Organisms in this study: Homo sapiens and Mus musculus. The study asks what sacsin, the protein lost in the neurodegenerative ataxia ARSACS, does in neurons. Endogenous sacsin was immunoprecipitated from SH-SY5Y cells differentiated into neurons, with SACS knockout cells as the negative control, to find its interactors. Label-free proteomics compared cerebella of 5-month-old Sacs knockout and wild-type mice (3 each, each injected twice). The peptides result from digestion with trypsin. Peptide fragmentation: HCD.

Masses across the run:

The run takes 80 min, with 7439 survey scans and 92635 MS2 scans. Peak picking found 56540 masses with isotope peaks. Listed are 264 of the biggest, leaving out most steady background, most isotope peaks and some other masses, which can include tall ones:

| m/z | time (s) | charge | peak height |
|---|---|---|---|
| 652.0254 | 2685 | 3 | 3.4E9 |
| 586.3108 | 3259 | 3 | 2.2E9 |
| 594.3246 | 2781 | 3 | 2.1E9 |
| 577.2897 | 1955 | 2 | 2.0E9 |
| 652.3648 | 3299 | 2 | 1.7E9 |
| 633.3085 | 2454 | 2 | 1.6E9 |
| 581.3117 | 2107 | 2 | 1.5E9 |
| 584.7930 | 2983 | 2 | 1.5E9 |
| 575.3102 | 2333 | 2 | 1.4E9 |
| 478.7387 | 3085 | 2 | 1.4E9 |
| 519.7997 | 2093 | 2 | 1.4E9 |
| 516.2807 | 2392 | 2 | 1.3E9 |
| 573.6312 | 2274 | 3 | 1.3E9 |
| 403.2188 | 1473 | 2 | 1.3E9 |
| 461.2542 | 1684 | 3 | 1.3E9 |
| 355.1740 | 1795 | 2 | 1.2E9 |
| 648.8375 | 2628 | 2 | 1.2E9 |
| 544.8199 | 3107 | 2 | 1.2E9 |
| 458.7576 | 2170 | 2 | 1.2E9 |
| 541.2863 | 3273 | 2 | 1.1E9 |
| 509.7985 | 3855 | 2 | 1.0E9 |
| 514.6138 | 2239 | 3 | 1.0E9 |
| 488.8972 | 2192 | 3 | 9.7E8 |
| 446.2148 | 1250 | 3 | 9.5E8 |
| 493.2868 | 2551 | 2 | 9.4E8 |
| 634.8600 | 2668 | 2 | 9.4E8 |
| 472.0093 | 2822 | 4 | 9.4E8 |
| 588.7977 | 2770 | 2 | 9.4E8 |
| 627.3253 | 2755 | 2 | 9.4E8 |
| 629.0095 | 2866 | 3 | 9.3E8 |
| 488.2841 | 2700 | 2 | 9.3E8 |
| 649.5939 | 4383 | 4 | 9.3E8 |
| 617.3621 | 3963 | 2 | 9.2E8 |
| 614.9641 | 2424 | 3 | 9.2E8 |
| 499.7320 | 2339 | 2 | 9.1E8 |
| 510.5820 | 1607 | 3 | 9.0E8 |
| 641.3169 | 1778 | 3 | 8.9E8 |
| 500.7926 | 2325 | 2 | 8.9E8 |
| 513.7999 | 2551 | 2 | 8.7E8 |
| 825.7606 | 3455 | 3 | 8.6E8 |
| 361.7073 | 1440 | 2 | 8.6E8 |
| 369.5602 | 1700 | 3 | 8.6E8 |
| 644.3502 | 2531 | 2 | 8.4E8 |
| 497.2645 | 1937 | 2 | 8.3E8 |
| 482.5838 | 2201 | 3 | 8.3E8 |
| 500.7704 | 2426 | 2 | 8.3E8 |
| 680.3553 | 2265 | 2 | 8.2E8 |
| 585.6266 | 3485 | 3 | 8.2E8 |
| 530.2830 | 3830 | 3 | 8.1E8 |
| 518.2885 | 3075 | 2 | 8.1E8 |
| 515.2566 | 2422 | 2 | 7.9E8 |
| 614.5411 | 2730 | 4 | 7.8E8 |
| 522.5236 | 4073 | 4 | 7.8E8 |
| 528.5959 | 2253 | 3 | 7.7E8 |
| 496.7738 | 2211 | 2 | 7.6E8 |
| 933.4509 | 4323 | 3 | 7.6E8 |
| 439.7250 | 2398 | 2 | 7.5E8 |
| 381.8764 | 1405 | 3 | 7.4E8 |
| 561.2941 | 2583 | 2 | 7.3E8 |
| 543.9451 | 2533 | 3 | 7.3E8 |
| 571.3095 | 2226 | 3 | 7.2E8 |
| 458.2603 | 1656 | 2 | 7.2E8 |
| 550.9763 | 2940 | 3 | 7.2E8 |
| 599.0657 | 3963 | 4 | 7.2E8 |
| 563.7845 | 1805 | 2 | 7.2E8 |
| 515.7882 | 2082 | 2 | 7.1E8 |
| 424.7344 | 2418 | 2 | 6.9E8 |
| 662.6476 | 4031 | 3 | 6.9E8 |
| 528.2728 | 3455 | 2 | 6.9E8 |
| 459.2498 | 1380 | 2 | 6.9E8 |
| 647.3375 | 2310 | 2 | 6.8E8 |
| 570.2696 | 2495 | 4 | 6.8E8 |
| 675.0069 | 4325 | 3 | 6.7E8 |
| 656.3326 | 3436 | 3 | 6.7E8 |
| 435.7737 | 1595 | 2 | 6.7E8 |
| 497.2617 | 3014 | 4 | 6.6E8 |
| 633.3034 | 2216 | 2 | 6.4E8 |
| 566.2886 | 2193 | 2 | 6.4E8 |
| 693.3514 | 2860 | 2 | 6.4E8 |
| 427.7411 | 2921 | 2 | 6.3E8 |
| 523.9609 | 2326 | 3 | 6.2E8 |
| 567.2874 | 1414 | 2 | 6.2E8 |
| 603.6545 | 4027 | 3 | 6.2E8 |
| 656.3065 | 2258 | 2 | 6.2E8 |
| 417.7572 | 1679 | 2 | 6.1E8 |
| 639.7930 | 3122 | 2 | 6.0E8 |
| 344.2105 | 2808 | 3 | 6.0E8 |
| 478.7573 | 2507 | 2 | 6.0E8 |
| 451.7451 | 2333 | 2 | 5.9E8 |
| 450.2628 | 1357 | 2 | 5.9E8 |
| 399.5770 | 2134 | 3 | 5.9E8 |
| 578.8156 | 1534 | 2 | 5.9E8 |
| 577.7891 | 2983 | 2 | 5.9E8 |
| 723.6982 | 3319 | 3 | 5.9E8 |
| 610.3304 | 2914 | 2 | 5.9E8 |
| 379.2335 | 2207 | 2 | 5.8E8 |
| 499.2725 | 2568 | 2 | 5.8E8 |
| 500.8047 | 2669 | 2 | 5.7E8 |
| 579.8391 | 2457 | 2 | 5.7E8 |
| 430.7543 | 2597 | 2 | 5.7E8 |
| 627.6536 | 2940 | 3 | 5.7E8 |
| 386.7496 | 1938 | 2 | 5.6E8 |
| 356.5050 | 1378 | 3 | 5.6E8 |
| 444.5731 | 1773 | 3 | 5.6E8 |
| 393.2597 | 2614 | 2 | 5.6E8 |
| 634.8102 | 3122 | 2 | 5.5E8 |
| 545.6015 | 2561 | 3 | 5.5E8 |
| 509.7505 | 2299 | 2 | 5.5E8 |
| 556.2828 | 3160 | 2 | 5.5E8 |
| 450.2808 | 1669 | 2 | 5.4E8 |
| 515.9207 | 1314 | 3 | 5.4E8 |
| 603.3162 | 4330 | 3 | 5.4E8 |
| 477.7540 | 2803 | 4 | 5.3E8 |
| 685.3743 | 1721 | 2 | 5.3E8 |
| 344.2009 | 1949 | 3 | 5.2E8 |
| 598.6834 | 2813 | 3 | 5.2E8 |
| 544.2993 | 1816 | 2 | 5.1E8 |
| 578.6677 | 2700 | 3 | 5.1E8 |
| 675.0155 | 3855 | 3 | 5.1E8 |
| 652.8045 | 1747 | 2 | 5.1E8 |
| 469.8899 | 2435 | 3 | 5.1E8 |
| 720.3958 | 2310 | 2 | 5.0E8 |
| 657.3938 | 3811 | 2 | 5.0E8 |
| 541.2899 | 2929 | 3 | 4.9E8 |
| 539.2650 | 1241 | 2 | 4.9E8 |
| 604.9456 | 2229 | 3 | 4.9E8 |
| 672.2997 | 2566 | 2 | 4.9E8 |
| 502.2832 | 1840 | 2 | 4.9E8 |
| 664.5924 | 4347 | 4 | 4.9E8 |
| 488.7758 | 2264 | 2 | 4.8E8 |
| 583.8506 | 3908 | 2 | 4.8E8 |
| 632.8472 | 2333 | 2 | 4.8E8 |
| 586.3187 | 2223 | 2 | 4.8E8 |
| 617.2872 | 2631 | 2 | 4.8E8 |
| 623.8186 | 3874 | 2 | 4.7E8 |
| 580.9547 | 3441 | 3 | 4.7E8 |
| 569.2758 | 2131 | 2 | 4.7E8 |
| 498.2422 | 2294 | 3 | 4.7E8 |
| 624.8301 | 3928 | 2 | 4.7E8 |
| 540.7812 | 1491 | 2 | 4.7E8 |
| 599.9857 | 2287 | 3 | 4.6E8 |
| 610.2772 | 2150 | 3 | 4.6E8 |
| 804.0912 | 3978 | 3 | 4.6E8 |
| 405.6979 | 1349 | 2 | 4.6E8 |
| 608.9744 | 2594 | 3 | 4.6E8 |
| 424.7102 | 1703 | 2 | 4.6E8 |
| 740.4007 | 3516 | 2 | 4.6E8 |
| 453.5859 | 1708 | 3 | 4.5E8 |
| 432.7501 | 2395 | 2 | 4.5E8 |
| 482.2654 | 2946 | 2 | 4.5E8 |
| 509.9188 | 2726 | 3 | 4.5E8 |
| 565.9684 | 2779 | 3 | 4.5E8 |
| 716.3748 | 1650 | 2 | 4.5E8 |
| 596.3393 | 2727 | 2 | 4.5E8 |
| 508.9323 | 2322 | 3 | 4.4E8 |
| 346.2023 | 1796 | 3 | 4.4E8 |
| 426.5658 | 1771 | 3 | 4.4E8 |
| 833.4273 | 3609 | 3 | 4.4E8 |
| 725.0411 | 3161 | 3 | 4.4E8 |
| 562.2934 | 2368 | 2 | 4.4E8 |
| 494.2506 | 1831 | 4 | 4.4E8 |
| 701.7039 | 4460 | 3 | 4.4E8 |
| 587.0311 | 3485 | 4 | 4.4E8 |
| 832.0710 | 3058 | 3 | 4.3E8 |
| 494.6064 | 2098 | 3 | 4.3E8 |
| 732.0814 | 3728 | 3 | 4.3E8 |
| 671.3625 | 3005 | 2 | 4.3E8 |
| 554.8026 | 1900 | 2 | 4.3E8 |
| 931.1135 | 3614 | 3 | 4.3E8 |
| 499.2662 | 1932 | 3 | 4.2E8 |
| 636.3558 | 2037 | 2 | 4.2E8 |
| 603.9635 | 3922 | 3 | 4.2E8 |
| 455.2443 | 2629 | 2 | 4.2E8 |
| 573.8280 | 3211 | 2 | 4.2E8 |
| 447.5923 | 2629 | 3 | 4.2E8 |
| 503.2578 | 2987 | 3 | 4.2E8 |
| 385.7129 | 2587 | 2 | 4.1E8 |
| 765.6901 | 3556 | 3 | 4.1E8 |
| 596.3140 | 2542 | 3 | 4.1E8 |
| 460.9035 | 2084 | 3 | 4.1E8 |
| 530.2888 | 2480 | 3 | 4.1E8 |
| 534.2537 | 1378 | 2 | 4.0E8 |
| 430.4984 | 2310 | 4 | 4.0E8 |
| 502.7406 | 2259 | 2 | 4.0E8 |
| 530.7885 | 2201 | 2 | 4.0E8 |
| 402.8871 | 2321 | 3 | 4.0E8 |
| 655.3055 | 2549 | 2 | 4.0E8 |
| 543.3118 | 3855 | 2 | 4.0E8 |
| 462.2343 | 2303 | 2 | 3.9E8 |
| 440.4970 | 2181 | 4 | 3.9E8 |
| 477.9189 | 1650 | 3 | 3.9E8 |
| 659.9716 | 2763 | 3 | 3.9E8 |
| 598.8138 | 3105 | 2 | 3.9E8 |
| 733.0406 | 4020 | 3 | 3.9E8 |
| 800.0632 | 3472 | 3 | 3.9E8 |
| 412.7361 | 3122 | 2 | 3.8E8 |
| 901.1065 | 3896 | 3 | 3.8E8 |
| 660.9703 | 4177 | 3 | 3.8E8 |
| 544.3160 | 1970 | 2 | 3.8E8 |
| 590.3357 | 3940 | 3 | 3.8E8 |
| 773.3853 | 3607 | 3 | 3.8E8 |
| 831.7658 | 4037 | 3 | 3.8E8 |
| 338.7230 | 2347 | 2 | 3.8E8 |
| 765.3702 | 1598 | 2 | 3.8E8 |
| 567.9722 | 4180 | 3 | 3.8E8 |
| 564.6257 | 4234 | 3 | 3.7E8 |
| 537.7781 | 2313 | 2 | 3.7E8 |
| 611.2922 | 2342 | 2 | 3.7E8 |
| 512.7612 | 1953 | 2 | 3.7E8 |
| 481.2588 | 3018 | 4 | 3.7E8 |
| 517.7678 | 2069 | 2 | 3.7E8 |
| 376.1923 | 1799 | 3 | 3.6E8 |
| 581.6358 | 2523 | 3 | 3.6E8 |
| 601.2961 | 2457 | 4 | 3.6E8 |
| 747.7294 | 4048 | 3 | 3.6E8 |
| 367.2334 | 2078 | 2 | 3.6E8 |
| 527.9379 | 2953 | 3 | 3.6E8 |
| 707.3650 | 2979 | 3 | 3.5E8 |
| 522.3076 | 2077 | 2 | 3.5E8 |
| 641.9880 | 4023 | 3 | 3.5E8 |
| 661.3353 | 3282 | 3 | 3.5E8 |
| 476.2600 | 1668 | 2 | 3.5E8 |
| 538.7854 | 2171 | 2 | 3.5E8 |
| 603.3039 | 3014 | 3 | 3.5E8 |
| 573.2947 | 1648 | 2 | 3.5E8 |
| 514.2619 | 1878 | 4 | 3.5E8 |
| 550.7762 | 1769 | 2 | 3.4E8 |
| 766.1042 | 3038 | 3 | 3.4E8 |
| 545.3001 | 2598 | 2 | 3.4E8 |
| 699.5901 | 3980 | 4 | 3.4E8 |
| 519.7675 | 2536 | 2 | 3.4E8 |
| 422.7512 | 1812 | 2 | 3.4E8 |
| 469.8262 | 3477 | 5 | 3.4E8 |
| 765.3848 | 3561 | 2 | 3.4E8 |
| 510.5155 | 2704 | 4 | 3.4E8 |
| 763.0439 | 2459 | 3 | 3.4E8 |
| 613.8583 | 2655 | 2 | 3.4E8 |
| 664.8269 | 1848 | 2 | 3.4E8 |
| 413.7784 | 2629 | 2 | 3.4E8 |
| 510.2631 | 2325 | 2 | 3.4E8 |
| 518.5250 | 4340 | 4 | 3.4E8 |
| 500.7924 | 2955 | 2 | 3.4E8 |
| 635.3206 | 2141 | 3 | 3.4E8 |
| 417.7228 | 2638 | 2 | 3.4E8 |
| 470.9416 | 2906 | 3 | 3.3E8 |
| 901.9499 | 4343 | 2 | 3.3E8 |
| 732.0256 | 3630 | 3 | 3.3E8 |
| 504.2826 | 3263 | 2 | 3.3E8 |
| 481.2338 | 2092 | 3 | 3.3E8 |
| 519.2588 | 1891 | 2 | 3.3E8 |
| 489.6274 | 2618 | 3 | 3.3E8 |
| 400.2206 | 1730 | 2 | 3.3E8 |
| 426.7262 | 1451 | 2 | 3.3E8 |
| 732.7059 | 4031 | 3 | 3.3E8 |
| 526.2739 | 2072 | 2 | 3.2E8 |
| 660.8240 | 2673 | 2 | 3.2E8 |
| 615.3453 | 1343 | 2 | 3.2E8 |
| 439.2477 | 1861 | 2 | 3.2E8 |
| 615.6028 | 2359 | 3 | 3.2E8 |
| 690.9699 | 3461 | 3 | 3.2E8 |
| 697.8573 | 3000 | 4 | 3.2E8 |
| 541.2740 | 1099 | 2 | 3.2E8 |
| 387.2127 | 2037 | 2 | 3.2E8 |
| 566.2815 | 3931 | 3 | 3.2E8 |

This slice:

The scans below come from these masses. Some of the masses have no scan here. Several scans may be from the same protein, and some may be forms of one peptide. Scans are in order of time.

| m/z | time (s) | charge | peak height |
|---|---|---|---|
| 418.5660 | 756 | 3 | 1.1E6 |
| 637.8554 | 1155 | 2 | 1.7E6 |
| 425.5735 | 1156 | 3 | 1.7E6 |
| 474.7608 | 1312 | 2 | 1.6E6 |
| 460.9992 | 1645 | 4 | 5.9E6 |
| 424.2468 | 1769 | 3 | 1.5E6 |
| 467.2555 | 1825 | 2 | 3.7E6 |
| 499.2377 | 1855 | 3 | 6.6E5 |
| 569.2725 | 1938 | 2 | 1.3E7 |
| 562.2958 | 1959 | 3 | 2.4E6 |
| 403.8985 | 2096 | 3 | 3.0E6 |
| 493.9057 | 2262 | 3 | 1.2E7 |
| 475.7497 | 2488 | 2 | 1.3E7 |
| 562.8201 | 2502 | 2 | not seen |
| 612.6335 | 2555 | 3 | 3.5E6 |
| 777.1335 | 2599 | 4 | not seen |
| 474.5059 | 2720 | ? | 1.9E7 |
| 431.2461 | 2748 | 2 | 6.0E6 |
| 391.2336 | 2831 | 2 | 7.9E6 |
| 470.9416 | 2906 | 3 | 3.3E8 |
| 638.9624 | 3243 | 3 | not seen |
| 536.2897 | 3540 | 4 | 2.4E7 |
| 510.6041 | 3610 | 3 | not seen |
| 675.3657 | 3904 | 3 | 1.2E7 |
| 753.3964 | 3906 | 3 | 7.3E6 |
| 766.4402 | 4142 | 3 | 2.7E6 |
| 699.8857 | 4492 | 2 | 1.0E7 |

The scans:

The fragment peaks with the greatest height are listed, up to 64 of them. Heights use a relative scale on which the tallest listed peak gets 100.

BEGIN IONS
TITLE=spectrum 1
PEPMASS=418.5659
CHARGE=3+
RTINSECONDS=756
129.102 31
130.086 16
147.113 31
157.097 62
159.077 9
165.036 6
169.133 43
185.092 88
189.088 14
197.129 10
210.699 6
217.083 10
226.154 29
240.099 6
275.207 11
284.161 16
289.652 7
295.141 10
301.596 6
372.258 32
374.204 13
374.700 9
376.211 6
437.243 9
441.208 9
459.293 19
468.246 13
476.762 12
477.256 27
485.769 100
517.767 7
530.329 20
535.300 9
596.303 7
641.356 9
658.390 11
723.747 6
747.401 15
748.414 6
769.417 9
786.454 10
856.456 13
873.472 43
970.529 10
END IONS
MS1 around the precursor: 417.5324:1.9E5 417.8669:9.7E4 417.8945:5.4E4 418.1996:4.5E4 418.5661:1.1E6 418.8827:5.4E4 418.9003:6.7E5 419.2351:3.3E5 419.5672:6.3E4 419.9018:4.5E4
Call: SPVPSQQASPKK
Estimated confidence: 99%
Other possibilities: none
Source protein: Protein piccolo (Pclo, Q9QYX7)
Fragment ions: 485.769 (y9^2) | 185.092 (b2) | 157.097 (a2) | 873.472 (y8) | 169.133 (int(PV-28)) | 372.258 (y3) | 129.102 (y1-18) | 147.113 (y1) | 226.154 (int(PK)) | 477.256 (y9-17^2) | 530.329 (y5) | 459.293 (y4) | 284.161 (b3) | 130.086 (y1-17) | 468.246 (b5) | 856.456 (y8-17) | 476.762 (y9-18^2) | 658.390 (y6) | 275.207 (y2) | 197.129 (int(PV)) | 970.529 (y9) | 786.454 (y7) | 441.208 (int(PSQQ)) | 641.356 (y6-17) | 769.417 (y7-17) | 159.077 (int(AS)) | 437.243 (y8^2) | 535.300 (y10^2) | 596.303 (b6)

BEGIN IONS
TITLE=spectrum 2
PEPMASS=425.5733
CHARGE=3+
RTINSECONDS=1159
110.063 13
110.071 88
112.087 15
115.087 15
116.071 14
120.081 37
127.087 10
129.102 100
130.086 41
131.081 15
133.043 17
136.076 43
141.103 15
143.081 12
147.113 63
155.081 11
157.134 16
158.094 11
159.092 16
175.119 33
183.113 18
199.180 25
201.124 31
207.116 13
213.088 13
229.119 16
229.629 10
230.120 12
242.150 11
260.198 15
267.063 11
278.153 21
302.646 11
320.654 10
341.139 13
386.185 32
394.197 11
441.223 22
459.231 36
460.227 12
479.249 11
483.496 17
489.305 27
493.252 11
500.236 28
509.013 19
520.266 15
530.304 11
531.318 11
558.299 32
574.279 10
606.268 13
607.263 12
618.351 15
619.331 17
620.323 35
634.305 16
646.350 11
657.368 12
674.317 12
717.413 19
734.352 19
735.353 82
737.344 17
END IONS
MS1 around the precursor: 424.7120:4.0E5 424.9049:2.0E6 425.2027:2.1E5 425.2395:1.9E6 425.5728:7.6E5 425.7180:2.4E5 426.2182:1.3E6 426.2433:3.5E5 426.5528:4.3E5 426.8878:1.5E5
Call: RSQSVVEAGTLK
Estimated confidence: 99%
Other possibilities: none
Source protein: Clavesin-1 (Clvs1, Q9D4C9)
Fragment ions: 129.102 (y1-18) | 147.113 (y1) | 130.086 (y1-17) | 459.231 (b4) | 558.299 (b5) | 201.124 (y4-17^2) | 489.305 (y5) | 441.223 (b4-18) | 717.413 (y7) | 260.198 (y2) | 112.087 (immonium R-17) | 618.351 (y6) | 657.368 (b6) | 230.120 (b4^2) | 530.304 (a5)

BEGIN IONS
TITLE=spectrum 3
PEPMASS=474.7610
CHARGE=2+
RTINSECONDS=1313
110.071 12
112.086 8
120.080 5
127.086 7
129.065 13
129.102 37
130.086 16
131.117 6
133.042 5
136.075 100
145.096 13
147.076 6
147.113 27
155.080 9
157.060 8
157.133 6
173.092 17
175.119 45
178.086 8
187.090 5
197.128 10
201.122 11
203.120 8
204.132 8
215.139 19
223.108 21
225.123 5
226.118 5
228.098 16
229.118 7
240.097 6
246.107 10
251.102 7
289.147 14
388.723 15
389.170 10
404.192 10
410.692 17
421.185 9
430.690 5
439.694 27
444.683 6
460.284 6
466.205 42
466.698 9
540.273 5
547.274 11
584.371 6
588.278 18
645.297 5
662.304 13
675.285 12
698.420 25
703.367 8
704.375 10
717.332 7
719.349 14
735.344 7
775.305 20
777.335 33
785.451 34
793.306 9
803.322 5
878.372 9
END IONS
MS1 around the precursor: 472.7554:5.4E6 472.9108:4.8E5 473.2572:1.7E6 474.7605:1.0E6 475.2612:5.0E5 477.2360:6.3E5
Call: YSGGPQIVK
Estimated confidence: 70%
Other possibilities: none
Source protein: Serine/threonine-protein phosphatase 2A 56 kDa regulatory subunit (Ppp2r5d, Q7TNL5), if the peptide is right
Fragment ions: 136.075 (immonium Y) | 129.102 (y1-18) | 785.451 (y8) | 147.113 (y1) | 698.420 (y7) | 223.108 (a2) | 130.086 (y1-17) | 251.102 (b2) | 584.371 (y5)

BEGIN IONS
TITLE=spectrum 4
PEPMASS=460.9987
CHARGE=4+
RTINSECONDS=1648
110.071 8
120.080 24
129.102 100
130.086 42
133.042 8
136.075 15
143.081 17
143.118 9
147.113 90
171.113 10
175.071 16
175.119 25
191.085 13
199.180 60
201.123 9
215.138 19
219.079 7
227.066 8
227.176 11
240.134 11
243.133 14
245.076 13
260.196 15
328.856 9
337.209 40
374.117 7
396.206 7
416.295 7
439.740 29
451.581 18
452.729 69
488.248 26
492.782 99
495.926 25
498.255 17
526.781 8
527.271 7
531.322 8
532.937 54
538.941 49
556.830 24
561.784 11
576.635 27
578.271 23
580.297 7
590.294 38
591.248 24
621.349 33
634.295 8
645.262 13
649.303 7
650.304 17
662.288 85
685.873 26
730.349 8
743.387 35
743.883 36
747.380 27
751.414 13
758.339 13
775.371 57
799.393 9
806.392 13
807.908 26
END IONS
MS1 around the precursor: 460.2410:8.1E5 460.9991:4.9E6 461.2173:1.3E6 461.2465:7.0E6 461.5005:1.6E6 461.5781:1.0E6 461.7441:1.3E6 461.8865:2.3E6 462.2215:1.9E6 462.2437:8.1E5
Call: IIEDEEKPVDLTAGRR
Estimated confidence: 99%
Other possibilities: none
Source protein: Protein piccolo (Pclo, Q9QYX7)
Fragment ions: 492.782 (y9^2) | 199.180 (a2) | 538.941 (y14^3) | 130.086 (y3^3) | 337.209 (y6^2) | 743.883 (y13^2 13C) | 743.387 (y13^2) | 621.349 (y11^2) | 576.635 (y15^3) | 685.873 (y12^2) | 807.908 (y14^2) | 175.119 (y1) | 495.926 (y13^3) | 556.830 (y10^2) | 227.176 (b2) | 799.393 (y14-17^2) | 328.856 (y9^3) | 527.271 (b9^2) | 374.117 (int(EDE))

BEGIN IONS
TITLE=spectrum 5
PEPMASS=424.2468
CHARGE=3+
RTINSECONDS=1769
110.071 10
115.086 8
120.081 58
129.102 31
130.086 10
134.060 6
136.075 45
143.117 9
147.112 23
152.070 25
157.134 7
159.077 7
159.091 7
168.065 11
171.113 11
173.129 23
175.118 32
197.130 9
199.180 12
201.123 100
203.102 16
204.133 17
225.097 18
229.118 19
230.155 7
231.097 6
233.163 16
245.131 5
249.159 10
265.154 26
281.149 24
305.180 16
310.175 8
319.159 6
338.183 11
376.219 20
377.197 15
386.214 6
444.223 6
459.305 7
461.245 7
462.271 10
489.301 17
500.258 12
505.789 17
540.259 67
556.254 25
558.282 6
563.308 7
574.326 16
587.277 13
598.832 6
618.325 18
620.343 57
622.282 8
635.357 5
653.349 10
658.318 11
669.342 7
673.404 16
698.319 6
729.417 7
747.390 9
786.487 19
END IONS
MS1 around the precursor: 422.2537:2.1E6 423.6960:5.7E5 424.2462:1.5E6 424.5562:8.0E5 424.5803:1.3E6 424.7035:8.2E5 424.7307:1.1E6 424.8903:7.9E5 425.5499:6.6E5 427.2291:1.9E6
Call: FLSHLVDGVKR
Estimated confidence: 99%
Other possibilities: none
Source protein: Exportin-7 (Xpo7, Q9EPK7)
Fragment ions: 120.081 (immonium F) | 175.118 (y1) | 786.487 (y7) | 505.789 (y9^2) | 673.404 (y6) | 233.163 (a2) | 574.326 (y5) | 462.271 (y8^2) | 110.071 (immonium H) | 459.305 (y4) | 230.155 (y4^2)

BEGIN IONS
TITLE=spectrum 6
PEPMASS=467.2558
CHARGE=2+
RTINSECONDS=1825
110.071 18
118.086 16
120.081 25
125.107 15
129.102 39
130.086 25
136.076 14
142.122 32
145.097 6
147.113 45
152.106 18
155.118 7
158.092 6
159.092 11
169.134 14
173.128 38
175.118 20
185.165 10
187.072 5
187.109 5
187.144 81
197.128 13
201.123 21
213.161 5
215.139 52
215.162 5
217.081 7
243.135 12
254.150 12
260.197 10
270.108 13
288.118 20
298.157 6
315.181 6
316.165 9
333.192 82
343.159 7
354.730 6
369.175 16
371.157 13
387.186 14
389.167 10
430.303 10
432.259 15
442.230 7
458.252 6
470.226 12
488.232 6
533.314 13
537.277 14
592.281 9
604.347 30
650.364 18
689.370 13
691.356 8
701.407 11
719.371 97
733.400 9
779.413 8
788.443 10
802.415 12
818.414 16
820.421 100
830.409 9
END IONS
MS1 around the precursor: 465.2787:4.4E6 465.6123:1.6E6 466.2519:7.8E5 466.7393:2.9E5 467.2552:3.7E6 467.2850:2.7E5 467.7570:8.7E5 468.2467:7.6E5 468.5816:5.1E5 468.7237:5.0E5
Call: LTDATVWK
Estimated confidence: 99%
Other possibilities: none
Source protein: Sodium- and chloride-dependent glycine transporter 2 (Slc6a5, Q761V0)
Fragment ions: 820.421 (y7) | 719.371 (y6) | 333.192 (y2) | 187.144 (a2) | 215.139 (b2) | 147.113 (y1) | 129.102 (y1-18) | 173.128 (int(TV-28)) | 604.347 (y5) | 130.086 (y1-17) | 201.123 (int(TV)) | 288.118 (int(TDA)) | 432.259 (y3) | 387.186 (int(DATV)) | 533.314 (y4) | 197.128 (b2-18) | 270.108 (int(TDA-18)) | 802.415 (y7-18) | 159.092 (immonium W) | 389.167 (int(TDAT)) | 316.165 (y2-17) | 217.081 (int(TD)) | 458.252 (precursor-18^2) | 315.181 (y2-18) | 187.072 (int(DA))

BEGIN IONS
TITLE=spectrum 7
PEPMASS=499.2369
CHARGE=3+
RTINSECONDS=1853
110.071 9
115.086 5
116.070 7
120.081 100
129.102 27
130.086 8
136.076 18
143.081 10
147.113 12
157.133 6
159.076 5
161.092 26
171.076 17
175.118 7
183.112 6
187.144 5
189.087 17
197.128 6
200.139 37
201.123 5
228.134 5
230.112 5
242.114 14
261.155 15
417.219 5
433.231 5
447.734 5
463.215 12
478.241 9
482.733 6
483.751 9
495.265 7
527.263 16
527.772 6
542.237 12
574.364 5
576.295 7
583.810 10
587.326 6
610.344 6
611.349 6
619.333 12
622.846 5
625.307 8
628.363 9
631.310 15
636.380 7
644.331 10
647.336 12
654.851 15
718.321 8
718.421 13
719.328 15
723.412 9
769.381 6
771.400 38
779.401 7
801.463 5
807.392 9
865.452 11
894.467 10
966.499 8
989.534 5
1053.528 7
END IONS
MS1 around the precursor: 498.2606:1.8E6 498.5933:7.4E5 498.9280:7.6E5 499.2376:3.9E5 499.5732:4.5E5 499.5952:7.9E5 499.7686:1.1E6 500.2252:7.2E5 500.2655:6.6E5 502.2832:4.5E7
Call: TIRSEGYFGM[Oxidation]YR
Estimated confidence: 90%
Other possibilities: none
Source protein: Mitochondrial glutamate carrier 1 (Slc25a22, Q9D6M3)
Fragment ions: 120.081 (immonium F) | 136.076 (immonium Y) | 542.237 (y4) | 644.331 (b6) | 478.241 (y4-64) | 807.392 (b7) | 625.307 (y5-64) | 175.118 (y1) | 779.401 (a7) | 197.128 (b2-18) | 187.144 (a2)

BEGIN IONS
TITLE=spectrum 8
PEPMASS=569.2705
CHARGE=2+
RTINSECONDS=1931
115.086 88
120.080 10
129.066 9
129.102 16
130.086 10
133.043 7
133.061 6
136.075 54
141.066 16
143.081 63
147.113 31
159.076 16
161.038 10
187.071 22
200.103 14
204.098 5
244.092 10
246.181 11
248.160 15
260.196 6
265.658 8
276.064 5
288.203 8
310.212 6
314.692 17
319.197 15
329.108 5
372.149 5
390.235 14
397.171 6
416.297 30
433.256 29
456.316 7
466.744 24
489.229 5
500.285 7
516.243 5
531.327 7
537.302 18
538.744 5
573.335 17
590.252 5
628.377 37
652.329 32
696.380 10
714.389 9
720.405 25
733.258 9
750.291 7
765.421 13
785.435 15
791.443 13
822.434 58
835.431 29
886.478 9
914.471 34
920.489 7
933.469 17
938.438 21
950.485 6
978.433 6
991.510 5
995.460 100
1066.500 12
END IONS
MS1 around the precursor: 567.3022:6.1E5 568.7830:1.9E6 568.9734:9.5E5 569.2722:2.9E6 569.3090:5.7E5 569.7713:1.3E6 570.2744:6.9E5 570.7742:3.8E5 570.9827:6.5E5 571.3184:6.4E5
Call: AAGCDFNNVVK
Estimated confidence: 99%
Other possibilities: none
Source protein: 2-iminobutanoate/2-iminopropanoate deaminase (Rida, P52760)
Fragment ions: 995.460 (y9) | 115.086 (a2) | 143.081 (b2) | 147.113 (y1) | 835.431 (y7) | 720.405 (y6) | 938.438 (y8) | 573.335 (y5) | 129.102 (y1-18) | 200.103 (b3) | 1066.500 (y10) | 246.181 (y2) | 130.086 (y1-17) | 120.080 (immonium F) | 978.433 (y9-17) | 489.229 (y9-18^2) | 276.064 (int(GCD))

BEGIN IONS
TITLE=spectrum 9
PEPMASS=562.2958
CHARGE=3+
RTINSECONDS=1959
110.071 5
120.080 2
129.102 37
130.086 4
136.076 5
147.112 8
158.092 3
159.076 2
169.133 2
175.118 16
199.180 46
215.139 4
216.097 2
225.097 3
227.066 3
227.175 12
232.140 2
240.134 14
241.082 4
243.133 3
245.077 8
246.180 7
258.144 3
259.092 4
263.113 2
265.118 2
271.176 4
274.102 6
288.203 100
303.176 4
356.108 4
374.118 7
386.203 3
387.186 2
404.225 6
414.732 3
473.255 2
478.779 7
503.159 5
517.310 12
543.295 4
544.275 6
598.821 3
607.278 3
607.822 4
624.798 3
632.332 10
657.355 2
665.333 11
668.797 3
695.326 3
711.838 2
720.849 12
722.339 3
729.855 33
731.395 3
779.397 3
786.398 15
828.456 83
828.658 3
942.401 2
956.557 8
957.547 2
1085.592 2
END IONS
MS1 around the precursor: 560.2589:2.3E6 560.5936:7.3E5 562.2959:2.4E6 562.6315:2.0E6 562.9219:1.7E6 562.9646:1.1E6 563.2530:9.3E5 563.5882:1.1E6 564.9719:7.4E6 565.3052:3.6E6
Against scan 4, the neutral mass is about 156.10 Da lighter. The peaks in common include scan 4's b2 and y1. Shifted by that mass, divided by the ion's charge: scan 4's y9^2 to 414.732 (y8^2 here), y10^2 to 478.779 (y9^2 here), y11^2 to 543.295 (y10^2 here), y12^2 to 607.822 (y11^2 here), y13^2 to 665.333 (y12^2 here).
Call: IIEDEEKPVDLTAGR
Estimated confidence: 99%
Other possibilities: none
Source protein: Protein piccolo (Pclo, Q9QYX7)
Fragment ions: 828.456 (y8) | 199.180 (a2) | 729.855 (y13^2) | 175.118 (y1) | 786.398 (y14^2) | 240.134 (int(EK-18)) | 227.175 (b2) | 517.310 (y5) | 720.849 (y13-18^2) | 665.333 (y12^2) | 632.332 (y6) | 245.077 (int(ED)) | 956.557 (y9) | 374.118 (int(EDE)) | 478.779 (y9^2) | 404.225 (y4) | 503.159 (int(EDEE)) | 607.822 (y11^2) | 215.139 (int(LT)) | 543.295 (y10^2) | 241.082 (int(EE-18)) | 356.108 (int(EDE-18)) | 303.176 (y3) | 259.092 (int(EE)) | 158.092 (y1-17) | 227.066 (int(ED-18)) | 414.732 (y8^2) | 598.821 (y11-18^2) | 258.144 (int(EK)) | 243.133 (int(IE)) | 387.186 (int(EEK)) | 232.140 (y2) | 1085.592 (y10)

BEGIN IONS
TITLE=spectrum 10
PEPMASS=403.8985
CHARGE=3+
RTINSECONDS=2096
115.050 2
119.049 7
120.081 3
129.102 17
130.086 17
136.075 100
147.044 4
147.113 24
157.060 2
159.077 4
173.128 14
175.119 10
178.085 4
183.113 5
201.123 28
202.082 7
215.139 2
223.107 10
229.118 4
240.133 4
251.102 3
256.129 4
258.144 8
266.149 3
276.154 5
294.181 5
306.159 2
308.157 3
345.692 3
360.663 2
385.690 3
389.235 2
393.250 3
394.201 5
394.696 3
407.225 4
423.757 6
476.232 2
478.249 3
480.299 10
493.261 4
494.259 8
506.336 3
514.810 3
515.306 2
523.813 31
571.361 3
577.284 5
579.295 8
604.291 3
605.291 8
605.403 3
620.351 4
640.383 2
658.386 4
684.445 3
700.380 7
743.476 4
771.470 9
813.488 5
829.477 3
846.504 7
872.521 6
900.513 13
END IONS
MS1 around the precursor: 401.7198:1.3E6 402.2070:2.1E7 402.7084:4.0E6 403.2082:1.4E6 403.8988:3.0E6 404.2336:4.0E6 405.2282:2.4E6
Call: YSISRLTLEK
Estimated confidence: 99%
Other possibilities: none
Source protein: Protein piccolo (Pclo, Q9QYX7)
Fragment ions: 136.075 (immonium Y) | 523.813 (y9^2) | 201.123 (int(SI)) | 147.113 (y1) | 129.102 (y1-18) | 130.086 (y1-17) | 173.128 (int(SI-28)) | 223.107 (a2) | 480.299 (y8^2) | 258.144 (y2-18) | 846.504 (y7) | 423.757 (y7^2) | 183.113 (int(SI-18)) | 276.154 (y2) | 251.102 (b2) | 514.810 (y9-18^2) | 829.477 (y7-17) | 389.235 (y3) | 215.139 (int(LT)) | 515.306 (y9-17^2)

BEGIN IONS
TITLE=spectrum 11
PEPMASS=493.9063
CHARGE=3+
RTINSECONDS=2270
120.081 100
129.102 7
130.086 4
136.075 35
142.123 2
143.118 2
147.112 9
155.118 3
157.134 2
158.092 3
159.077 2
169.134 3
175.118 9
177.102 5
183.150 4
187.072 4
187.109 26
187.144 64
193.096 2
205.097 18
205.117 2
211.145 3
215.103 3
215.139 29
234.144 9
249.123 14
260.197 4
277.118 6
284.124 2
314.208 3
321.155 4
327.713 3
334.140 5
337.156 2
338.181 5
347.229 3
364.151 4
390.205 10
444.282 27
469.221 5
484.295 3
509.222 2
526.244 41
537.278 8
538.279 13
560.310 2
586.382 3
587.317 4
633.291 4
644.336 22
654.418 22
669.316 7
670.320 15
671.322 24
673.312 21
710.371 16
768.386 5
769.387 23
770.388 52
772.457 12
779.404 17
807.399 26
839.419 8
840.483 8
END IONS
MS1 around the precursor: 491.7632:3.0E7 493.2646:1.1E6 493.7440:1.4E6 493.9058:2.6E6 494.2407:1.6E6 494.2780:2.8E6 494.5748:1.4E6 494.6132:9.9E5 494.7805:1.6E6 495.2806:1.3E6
Compared with scan 7, the neutral mass is about 15.99 Da lighter. The peaks in common include that scan's b6, b7 and y1. Moved by the same mass: that scan's y4 to 526.244.
Call: TIRSEGYFGMYR
Estimated confidence: 99%
Other possibilities: none
Source protein: Mitochondrial glutamate carrier 1 (Slc25a22, Q9D6M3)
Fragment ions: 120.081 (immonium F) | 187.144 (a2) | 526.244 (y4) | 136.075 (immonium Y) | 215.139 (b2) | 807.399 (b7) | 644.336 (b6) | 673.312 (y5) | 779.404 (a7) | 175.118 (y1) | 338.181 (y2) | 469.221 (y3) | 633.291 (y10^2) | 321.155 (y2-17) | 187.072 (int(EG)) | 587.317 (b5) | 158.092 (y1-17) | 509.222 (y4-17) | 337.156 (y5^2) | 159.077 (int(EG-28))
Probably mixed in: FGEPIPISK, 2+, precursor 494.28. Ions: 147.112 (y1) | 205.097 (b2) | 234.144 (y2) | 334.140 (b3) | 347.229 (y3) | 444.282 (y4) | 654.418 (y6) | 840.483 (y8)

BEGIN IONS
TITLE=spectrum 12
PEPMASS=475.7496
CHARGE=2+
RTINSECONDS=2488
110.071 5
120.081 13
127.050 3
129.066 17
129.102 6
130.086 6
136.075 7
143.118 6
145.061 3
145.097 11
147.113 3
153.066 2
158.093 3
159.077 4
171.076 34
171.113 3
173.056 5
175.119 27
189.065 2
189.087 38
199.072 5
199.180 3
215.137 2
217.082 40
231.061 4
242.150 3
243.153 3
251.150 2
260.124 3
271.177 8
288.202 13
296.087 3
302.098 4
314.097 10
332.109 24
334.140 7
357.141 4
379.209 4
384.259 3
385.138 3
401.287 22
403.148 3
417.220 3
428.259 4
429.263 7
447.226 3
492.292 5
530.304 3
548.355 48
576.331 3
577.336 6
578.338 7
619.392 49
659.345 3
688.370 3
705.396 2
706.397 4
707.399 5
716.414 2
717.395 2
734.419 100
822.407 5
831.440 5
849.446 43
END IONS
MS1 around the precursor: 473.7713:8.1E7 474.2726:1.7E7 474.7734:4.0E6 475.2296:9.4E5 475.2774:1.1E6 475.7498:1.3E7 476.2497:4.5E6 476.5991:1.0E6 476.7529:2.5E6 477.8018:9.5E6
Call: TDDAFILR
Estimated confidence: 99%
Other possibilities: none
Source protein: Clavesin-1 (Clvs1, Q9D4C9) (or a close relative)
Fragment ions: 734.419 (y6) | 619.392 (y5) | 548.355 (y4) | 849.446 (y7) | 217.082 (b2) | 189.087 (a2) | 175.119 (y1) | 332.109 (b3) | 401.287 (y3) | 288.202 (y2) | 120.081 (immonium F) | 314.097 (b3-18) | 271.177 (y2-17) | 334.140 (int(DAF)) | 831.440 (y7-18) | 199.072 (b2-18) | 231.061 (int(DD)) | 302.098 (int(DDA)) | 403.148 (b4) | 385.138 (b4-18) | 158.093 (y1-17) | 384.259 (y3-17) | 447.226 (int(DAFI)) | 716.414 (y6-18) | 717.395 (y6-17)

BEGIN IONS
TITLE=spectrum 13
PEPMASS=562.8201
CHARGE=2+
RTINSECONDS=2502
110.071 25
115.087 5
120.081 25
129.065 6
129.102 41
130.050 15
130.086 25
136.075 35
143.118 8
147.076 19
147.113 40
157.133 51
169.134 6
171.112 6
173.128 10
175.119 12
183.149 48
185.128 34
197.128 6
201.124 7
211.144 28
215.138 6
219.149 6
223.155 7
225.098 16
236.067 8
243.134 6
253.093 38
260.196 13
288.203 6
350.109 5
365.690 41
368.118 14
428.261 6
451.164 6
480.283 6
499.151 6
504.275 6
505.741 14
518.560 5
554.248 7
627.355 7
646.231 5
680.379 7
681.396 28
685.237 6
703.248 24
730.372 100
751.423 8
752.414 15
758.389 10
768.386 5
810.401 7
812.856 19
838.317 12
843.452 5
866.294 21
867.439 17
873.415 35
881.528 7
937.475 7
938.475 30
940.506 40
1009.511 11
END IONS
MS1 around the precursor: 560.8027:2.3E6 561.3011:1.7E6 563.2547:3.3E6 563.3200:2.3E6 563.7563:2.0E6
Call: AIPLPEEVTR
Estimated confidence: 98%
Other possibilities: none
Source protein: Elongation factor-like GTPase 1 (Efl1, Q8C0D5)
Fragment ions: 730.372 (y6) | 157.133 (a2) | 365.690 (y6^2) | 940.506 (y8) | 185.128 (b2) | 175.119 (y1) | 504.275 (y4) | 843.452 (y7)
Probably mixed in: DHDMFGYIK, 2+, precursor 563.25. Ions: 147.113 (y1) | 253.093 (b2) | 260.196 (y2) | 368.118 (b3) | 480.283 (y4) | 646.231 (b5) | 703.248 (b6) | 758.389 (y6) | 873.415 (y7)

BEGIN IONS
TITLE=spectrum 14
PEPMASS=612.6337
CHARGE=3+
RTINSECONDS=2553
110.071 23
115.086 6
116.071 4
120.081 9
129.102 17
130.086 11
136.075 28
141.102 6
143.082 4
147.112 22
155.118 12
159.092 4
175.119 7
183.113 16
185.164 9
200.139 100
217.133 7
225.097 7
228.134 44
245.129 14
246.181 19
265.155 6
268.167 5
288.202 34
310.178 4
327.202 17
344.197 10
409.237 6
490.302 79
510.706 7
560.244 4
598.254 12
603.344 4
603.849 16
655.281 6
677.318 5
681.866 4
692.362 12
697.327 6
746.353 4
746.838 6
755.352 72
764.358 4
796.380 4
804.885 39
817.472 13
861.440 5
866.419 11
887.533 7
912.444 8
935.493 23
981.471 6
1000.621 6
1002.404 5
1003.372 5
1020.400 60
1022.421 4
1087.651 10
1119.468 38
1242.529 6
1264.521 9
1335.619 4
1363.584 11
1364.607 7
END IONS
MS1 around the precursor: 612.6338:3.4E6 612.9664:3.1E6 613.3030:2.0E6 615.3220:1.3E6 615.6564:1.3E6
Call: NLVPRDNN[Deamidated]GYSDPFVK
Estimated confidence: 90%
Other possibilities: NLVPRDN[Deamidated]NGYSDPFVK - 5%
Source protein: Protein piccolo (Pclo, Q9QYX7)
Fragment ions, taking the likeliest candidate: 200.139 (a2) | 490.302 (y4) | 755.352 (y13^2) | 228.134 (b2) | 804.885 (y14^2) | 136.075 (immonium Y) | 147.112 (y1) | 246.181 (y2) | 327.202 (b3) | 129.102 (y1-18) | 245.129 (int(PF)) | 692.362 (y6) | 598.254 (int(PRDNN[Deamidated])) | 130.086 (y1-17) | 344.197 (int(PFV)) | 120.081 (immonium F) | 912.444 (y8) | 217.133 (int(PF-28)) | 746.838 (y13-17^2) | 981.471 (b9) | 655.281 (int(PRDNN[Deamidated]G)) | 746.353 (y13-18^2) | 796.380 (y14-17^2) | 310.178 (b3-17)

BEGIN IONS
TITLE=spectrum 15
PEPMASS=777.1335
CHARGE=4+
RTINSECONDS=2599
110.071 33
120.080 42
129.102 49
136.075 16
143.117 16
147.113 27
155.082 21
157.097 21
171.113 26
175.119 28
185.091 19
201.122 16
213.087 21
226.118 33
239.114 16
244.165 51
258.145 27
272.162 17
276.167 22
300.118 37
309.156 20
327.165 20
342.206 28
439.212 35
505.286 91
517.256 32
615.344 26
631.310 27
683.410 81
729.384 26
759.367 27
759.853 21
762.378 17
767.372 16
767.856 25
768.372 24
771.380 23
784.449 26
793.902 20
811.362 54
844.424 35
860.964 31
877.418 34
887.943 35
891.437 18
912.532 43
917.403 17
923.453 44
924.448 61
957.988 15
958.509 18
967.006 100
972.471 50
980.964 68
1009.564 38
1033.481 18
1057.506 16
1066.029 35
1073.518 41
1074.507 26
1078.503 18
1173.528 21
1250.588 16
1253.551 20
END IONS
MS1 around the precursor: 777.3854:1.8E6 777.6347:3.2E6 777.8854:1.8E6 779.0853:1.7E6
Call: VASLAC[Carbamidomethyl]EGEQQPDTRPEDLPGATPQTLPK
Estimated confidence: 90%
Other possibilities: none
Source protein: Protein piccolo (Pclo, Q9QYX7)
Fragment ions: 967.006 (y18^2) | 505.286 (y10^2) | 683.410 (y6) | 244.165 (y2) | 129.102 (y1-18) | 1009.564 (y10) | 226.118 (int(PGA)) | 860.964 (y16^2) | 342.206 (y6^2) | 147.113 (y1) | 258.145 (b3) | 171.113 (b2) | 784.449 (y7) | 1173.528 (b11) | 309.156 (int(TPQ-18)) | 327.165 (int(TPQ)) | 1253.551 (b12-17) | 917.403 (b9) | 272.162 (int(ASL)) | 143.117 (a2) | 957.988 (y18-18^2)

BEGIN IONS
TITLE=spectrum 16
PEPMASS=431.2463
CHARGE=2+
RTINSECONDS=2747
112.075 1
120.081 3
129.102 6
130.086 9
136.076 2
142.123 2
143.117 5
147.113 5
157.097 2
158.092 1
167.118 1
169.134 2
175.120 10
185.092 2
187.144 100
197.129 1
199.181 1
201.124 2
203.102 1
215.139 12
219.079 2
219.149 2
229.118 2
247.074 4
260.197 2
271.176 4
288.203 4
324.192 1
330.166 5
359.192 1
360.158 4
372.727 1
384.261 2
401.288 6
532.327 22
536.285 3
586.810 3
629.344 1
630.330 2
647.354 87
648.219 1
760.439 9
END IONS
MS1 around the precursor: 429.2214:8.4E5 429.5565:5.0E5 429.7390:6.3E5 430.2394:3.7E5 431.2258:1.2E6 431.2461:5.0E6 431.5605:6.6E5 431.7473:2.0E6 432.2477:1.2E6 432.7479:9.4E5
Call: TLDMLIR
Estimated confidence: 99%
Other possibilities: none
Source protein: GTPase-activating Rap/Ran-GAP domain-like protein 3 (Garnl3, Q3V0G7)
Fragment ions: 187.144 (a2) | 647.354 (y5) | 532.327 (y4) | 215.139 (b2) | 175.120 (y1) | 760.439 (y6) | 401.288 (y3) | 330.166 (b3) | 360.158 (int(LDM)) | 271.176 (y2-17) | 247.074 (int(DM)) | 288.203 (y2) | 630.330 (y5-17) | 229.118 (int(LD)) | 384.261 (y3-17) | 201.124 (int(LD-28)) | 219.079 (int(DM-28)) | 629.344 (y5-18) | 197.129 (b2-18) | 158.092 (y1-17)

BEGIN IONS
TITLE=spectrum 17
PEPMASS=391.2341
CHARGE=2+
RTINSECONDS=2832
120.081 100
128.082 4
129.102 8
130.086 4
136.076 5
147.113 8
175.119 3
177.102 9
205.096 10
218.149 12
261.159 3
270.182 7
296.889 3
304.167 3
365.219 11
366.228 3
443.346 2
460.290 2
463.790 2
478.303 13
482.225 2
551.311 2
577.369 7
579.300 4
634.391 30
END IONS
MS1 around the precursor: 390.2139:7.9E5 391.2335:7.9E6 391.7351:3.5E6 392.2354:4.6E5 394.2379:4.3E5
Call: FGVLFAK
Estimated confidence: 99%
Other possibilities: none
Source protein: GTPase-activating Rap/Ran-GAP domain-like protein 3 (Garnl3, Q3V0G7)
Fragment ions: 120.081 (immonium F) | 634.391 (y6) | 478.303 (y4) | 218.149 (y2) | 365.219 (y3) | 205.096 (b2) | 177.102 (a2) | 129.102 (y1-18) | 147.113 (y1) | 270.182 (int(GVL)) | 577.369 (y5) | 130.086 (y1-17) | 261.159 (int(LF)) | 304.167 (b3) | 460.290 (y4-18)

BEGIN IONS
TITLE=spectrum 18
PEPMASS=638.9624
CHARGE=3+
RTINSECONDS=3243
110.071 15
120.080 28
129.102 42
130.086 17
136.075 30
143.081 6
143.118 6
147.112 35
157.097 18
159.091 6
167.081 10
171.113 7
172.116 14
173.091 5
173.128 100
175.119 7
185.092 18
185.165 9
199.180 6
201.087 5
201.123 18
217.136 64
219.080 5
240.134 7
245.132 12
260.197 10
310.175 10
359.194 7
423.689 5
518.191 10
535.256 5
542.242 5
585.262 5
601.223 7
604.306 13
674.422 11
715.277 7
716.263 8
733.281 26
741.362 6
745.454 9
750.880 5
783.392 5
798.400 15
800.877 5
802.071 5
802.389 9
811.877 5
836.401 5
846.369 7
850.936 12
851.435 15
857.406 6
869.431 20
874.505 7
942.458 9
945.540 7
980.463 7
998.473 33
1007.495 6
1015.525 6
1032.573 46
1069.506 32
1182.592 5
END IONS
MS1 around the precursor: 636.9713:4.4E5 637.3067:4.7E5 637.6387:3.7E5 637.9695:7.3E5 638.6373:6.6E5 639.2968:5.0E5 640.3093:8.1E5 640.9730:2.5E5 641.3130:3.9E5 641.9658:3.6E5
Call: PSMSDTNLAEAGHFFYK
Estimated confidence: 99%
Other possibilities: none
Source protein: Protein piccolo (Pclo, Q9QYX7)
Fragment ions: 129.102 (y1-18) | 147.112 (y1) | 998.473 (y8) | 1069.506 (y9) | 136.075 (immonium Y) | 120.080 (immonium F) | 733.281 (b7) | 869.431 (y7) | 185.092 (b2) | 157.097 (a2) | 130.086 (y1-17) | 798.400 (y6) | 110.071 (immonium H) | 604.306 (y4) | 518.191 (b5) | 310.175 (y2) | 167.081 (b2-18) | 716.263 (b7-17) | 715.277 (b7-18) | 601.223 (b6-18) | 980.463 (y8-18) | 846.369 (b8) | 741.362 (y5) | 1182.592 (y10) | 535.256 (y9^2) | 201.087 (int(AE)) | 173.091 (int(AE-28)) | 219.080 (int(SM))

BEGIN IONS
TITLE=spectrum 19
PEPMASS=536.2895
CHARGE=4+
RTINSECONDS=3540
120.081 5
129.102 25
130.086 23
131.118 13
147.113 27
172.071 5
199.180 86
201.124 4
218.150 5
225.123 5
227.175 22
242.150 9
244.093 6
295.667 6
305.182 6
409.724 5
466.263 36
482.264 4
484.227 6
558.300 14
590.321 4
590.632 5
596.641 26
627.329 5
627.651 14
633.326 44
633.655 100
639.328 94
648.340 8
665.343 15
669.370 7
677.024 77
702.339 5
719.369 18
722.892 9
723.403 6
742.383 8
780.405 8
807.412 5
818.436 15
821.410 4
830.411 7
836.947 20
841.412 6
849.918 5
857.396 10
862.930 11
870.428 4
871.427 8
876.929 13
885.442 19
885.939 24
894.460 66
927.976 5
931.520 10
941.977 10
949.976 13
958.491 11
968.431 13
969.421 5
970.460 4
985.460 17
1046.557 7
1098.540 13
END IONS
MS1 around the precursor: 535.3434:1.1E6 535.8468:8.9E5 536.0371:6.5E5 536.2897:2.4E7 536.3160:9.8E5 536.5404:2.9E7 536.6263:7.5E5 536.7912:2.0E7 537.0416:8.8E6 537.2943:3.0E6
Call: ILQDIDRELDLVERESAK
Estimated confidence: 99%
Other possibilities: none
Source protein: Protein piccolo (Pclo, Q9QYX7)
Fragment ions: 639.328 (y16^3) | 199.180 (a2) | 677.024 (y17^3) | 894.460 (y15^2) | 466.263 (y8^2) | 147.113 (y1) | 596.641 (y15^3) | 129.102 (y1-18) | 885.939 (y15-17^2) | 130.086 (y1-17) | 227.175 (b2) | 836.947 (y14^2) | 719.369 (y6) | 818.436 (y7) | 558.300 (y14^3) | 949.976 (y16-17^2) | 958.491 (y16^2) | 931.520 (y8) | 242.150 (int(LQ)) | 722.892 (y12^2) | 780.405 (y13^2) | 295.667 (y5^2) | 244.093 (int(QD)) | 305.182 (y3) | 702.339 (y6-17) | 218.150 (y2) | 409.724 (y7^2) | 482.264 (y12^3) | 590.321 (y5) | 201.124 (y2-17)

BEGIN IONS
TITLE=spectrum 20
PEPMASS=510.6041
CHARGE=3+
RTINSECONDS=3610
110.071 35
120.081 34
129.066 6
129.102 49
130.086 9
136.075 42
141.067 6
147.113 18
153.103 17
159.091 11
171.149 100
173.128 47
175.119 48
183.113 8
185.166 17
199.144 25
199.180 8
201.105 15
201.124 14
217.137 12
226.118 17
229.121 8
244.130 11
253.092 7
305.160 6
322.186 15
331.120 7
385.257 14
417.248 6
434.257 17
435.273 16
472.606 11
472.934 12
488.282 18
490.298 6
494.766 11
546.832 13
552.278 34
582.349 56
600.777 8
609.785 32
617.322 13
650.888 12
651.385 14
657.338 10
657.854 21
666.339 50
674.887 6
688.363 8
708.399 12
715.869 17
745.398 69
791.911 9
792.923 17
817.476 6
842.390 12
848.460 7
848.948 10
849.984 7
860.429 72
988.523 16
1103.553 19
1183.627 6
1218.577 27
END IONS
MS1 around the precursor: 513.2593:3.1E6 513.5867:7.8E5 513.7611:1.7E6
Call: VVLDDKDYFLFR
Estimated confidence: 99%
Other possibilities: none
Source protein: 10 kDa heat shock protein, mitochondrial (Hspe1, Q64433)
Fragment ions: 171.149 (a2) | 860.429 (y6) | 745.398 (y5) | 666.339 (y10^2) | 175.119 (y1) | 136.075 (immonium Y) | 120.081 (immonium F) | 552.278 (y8^2) | 609.785 (y9^2) | 1218.577 (y9) | 199.144 (b2) | 1103.553 (y8) | 715.869 (y11^2) | 435.273 (y3) | 988.523 (y7) | 322.186 (y2) | 494.766 (y7^2) | 244.130 (int(DK)) | 657.338 (y10-18^2) | 305.160 (y2-17)

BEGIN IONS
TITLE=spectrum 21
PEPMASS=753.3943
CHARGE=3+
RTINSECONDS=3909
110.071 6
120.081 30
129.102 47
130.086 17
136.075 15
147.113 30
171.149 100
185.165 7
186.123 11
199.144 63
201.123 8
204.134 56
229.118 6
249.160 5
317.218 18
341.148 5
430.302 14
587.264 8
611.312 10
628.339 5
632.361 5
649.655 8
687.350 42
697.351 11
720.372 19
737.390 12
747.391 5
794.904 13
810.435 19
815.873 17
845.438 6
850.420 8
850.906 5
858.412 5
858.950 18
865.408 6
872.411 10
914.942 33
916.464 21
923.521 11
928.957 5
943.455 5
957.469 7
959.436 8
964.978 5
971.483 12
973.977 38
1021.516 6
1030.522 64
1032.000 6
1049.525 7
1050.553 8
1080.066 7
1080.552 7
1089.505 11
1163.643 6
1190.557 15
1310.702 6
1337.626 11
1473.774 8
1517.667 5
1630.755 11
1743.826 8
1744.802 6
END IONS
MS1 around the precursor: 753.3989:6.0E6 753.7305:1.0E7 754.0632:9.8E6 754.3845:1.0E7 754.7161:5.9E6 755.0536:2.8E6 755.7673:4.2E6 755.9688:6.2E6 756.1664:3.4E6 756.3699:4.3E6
Compared with scan 20, this peptide measures about 728.37 Da heavier. The peaks in common include scan 20's b2. Moved by the same mass, divided by the ion's charge: that scan's y2 to 1050.553 (y9 here), y3 to 1163.643 (y10 here), y5 to 1473.774 (y12 here), y7^2 to 858.950 (y14^2 here), y8^2 to 916.464 (y15^2 here).
Call: VVLDDKDYFLFRDSDILGK
Estimated confidence: 99%
Other possibilities: none
Source protein: 10 kDa heat shock protein, mitochondrial (Hspe1, Q64433)
Fragment ions: 171.149 (a2) | 1030.522 (y17^2) | 199.144 (b2) | 204.134 (y2) | 129.102 (y1-18) | 687.350 (y17^3) | 973.977 (y16^2) | 914.942 (b15^2) | 120.081 (immonium F) | 147.113 (y1) | 916.464 (y15^2) | 720.372 (y18^3) | 858.950 (y14^2) | 317.218 (y3) | 130.086 (y1-17) | 136.075 (immonium Y) | 430.302 (y4) | 794.904 (y13^2) | 971.483 (b16^2) | 737.390 (y12^2) | 186.123 (y2-18) | 649.655 (y16^3) | 1473.774 (y12) | 201.123 (int(LD-28)) | 1050.553 (y9) | 229.118 (int(LD)) | 1310.702 (y11) | 1163.643 (y10) | 1021.516 (y17-18^2) | 747.391 (y7) | 632.361 (y6) | 964.978 (y16-18^2)

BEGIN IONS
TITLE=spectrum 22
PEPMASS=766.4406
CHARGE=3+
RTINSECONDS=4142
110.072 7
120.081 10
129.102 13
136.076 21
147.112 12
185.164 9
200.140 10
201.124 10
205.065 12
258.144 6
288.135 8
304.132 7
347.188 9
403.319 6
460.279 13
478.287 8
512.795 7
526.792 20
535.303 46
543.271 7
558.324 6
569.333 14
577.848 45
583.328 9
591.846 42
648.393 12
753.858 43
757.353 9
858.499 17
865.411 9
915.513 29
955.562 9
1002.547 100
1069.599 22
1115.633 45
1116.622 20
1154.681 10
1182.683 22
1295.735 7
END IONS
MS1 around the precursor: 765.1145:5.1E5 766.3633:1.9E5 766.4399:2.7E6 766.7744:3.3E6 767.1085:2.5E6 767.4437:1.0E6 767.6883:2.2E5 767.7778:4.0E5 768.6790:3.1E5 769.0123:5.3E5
Call: LRKLELSDNIISGGLEVLAEK
Estimated confidence: 90%
Other possibilities: none
Source protein: Acidic leucine-rich nuclear phosphoprotein 32 family member E (Anp32e, P97822)
Fragment ions: 1002.547 (y10) | 535.303 (b9^2) | 1115.633 (y11) | 591.846 (b10^2) | 915.513 (y9) | 1069.599 (b9) | 1182.683 (b10) | 526.792 (b9-17^2) | 858.499 (y8) | 129.102 (y1-18) | 460.279 (y4) | 147.112 (y1) | 648.393 (b11^2) | 201.124 (int(LS)) | 583.328 (b10-17^2) | 955.562 (b8) | 347.188 (y3) | 478.287 (b8^2) | 258.144 (y2-18) | 558.324 (y11^2)

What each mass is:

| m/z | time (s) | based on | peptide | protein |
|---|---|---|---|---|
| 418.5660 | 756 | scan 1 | SPVPSQQASPKK | Pclo |
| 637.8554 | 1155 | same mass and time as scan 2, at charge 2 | RSQSVVEAGTLK | Clvs1 |
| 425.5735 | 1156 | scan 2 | RSQSVVEAGTLK | Clvs1 |
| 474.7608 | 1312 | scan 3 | YSGGPQIVK (uncertain) | Ppp2r5d, if the peptide is right |
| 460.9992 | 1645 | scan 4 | IIEDEEKPVDLTAGRR | Pclo |
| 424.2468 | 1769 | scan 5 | FLSHLVDGVKR | Xpo7 |
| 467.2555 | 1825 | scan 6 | LTDATVWK | Slc6a5 |
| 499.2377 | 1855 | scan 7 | TIRSEGYFGM[Oxidation]YR | Slc25a22 |
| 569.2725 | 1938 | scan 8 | AAGCDFNNVVK | Rida |
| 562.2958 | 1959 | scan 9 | IIEDEEKPVDLTAGR | Pclo |
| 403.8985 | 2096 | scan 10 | YSISRLTLEK | Pclo |
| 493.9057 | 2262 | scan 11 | TIRSEGYFGMYR | Slc25a22 |
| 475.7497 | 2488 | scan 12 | TDDAFILR | Clvs1 (or a close relative) |
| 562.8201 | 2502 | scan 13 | AIPLPEEVTR | Efl1 |
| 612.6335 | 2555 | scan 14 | NLVPRDNN[Deamidated]GYSDPFVK (site uncertain) | Pclo |
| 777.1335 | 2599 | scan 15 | VASLAC[Carbamidomethyl]EGEQQPDTRPEDLPGATPQTLPK | Pclo |
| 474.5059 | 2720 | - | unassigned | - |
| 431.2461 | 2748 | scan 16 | TLDMLIR | Garnl3 |
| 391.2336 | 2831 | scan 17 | FGVLFAK | Garnl3 |
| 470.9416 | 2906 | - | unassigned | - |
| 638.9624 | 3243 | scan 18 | PSMSDTNLAEAGHFFYK | Pclo |
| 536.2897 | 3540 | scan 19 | ILQDIDRELDLVERESAK | Pclo |
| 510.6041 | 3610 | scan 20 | VVLDDKDYFLFR | Hspe1 |
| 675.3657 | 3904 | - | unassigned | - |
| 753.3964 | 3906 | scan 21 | VVLDDKDYFLFRDSDILGK | Hspe1 |
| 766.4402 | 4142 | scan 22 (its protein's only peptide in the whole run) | LRKLELSDNIISGGLEVLAEK | Anp32e (rests on one peptide) |
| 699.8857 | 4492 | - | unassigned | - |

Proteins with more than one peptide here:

- Scans 1, 4, 9, 10, 14, 15, 18 and 19: 8 peptides of Protein piccolo (Pclo, Q9QYX7). These scans cover residues 617-628, 1217-1245, 2851-2866, 2921-2937, 3690-3707, 4092-4101 and 4646-4661 of its 5068 residues.
- Scans 2 and 12: 2 peptides of Clavesin-1 (Clvs1, Q9D4C9). These scans cover residues 71-78 and 326-337 of its 354 residues. 1 of the peptides could also come from a close relative.
- Scans 16 and 17: 2 peptides of GTPase-activating Rap/Ran-GAP domain-like protein 3 (Garnl3, Q3V0G7). These scans cover residues 228-234 and 422-428 of its 1038 residues.
- Scans 20 and 21: 2 peptides of 10 kDa heat shock protein, mitochondrial (Hspe1, Q64433). These scans cover residues 81-99 of its 102 residues.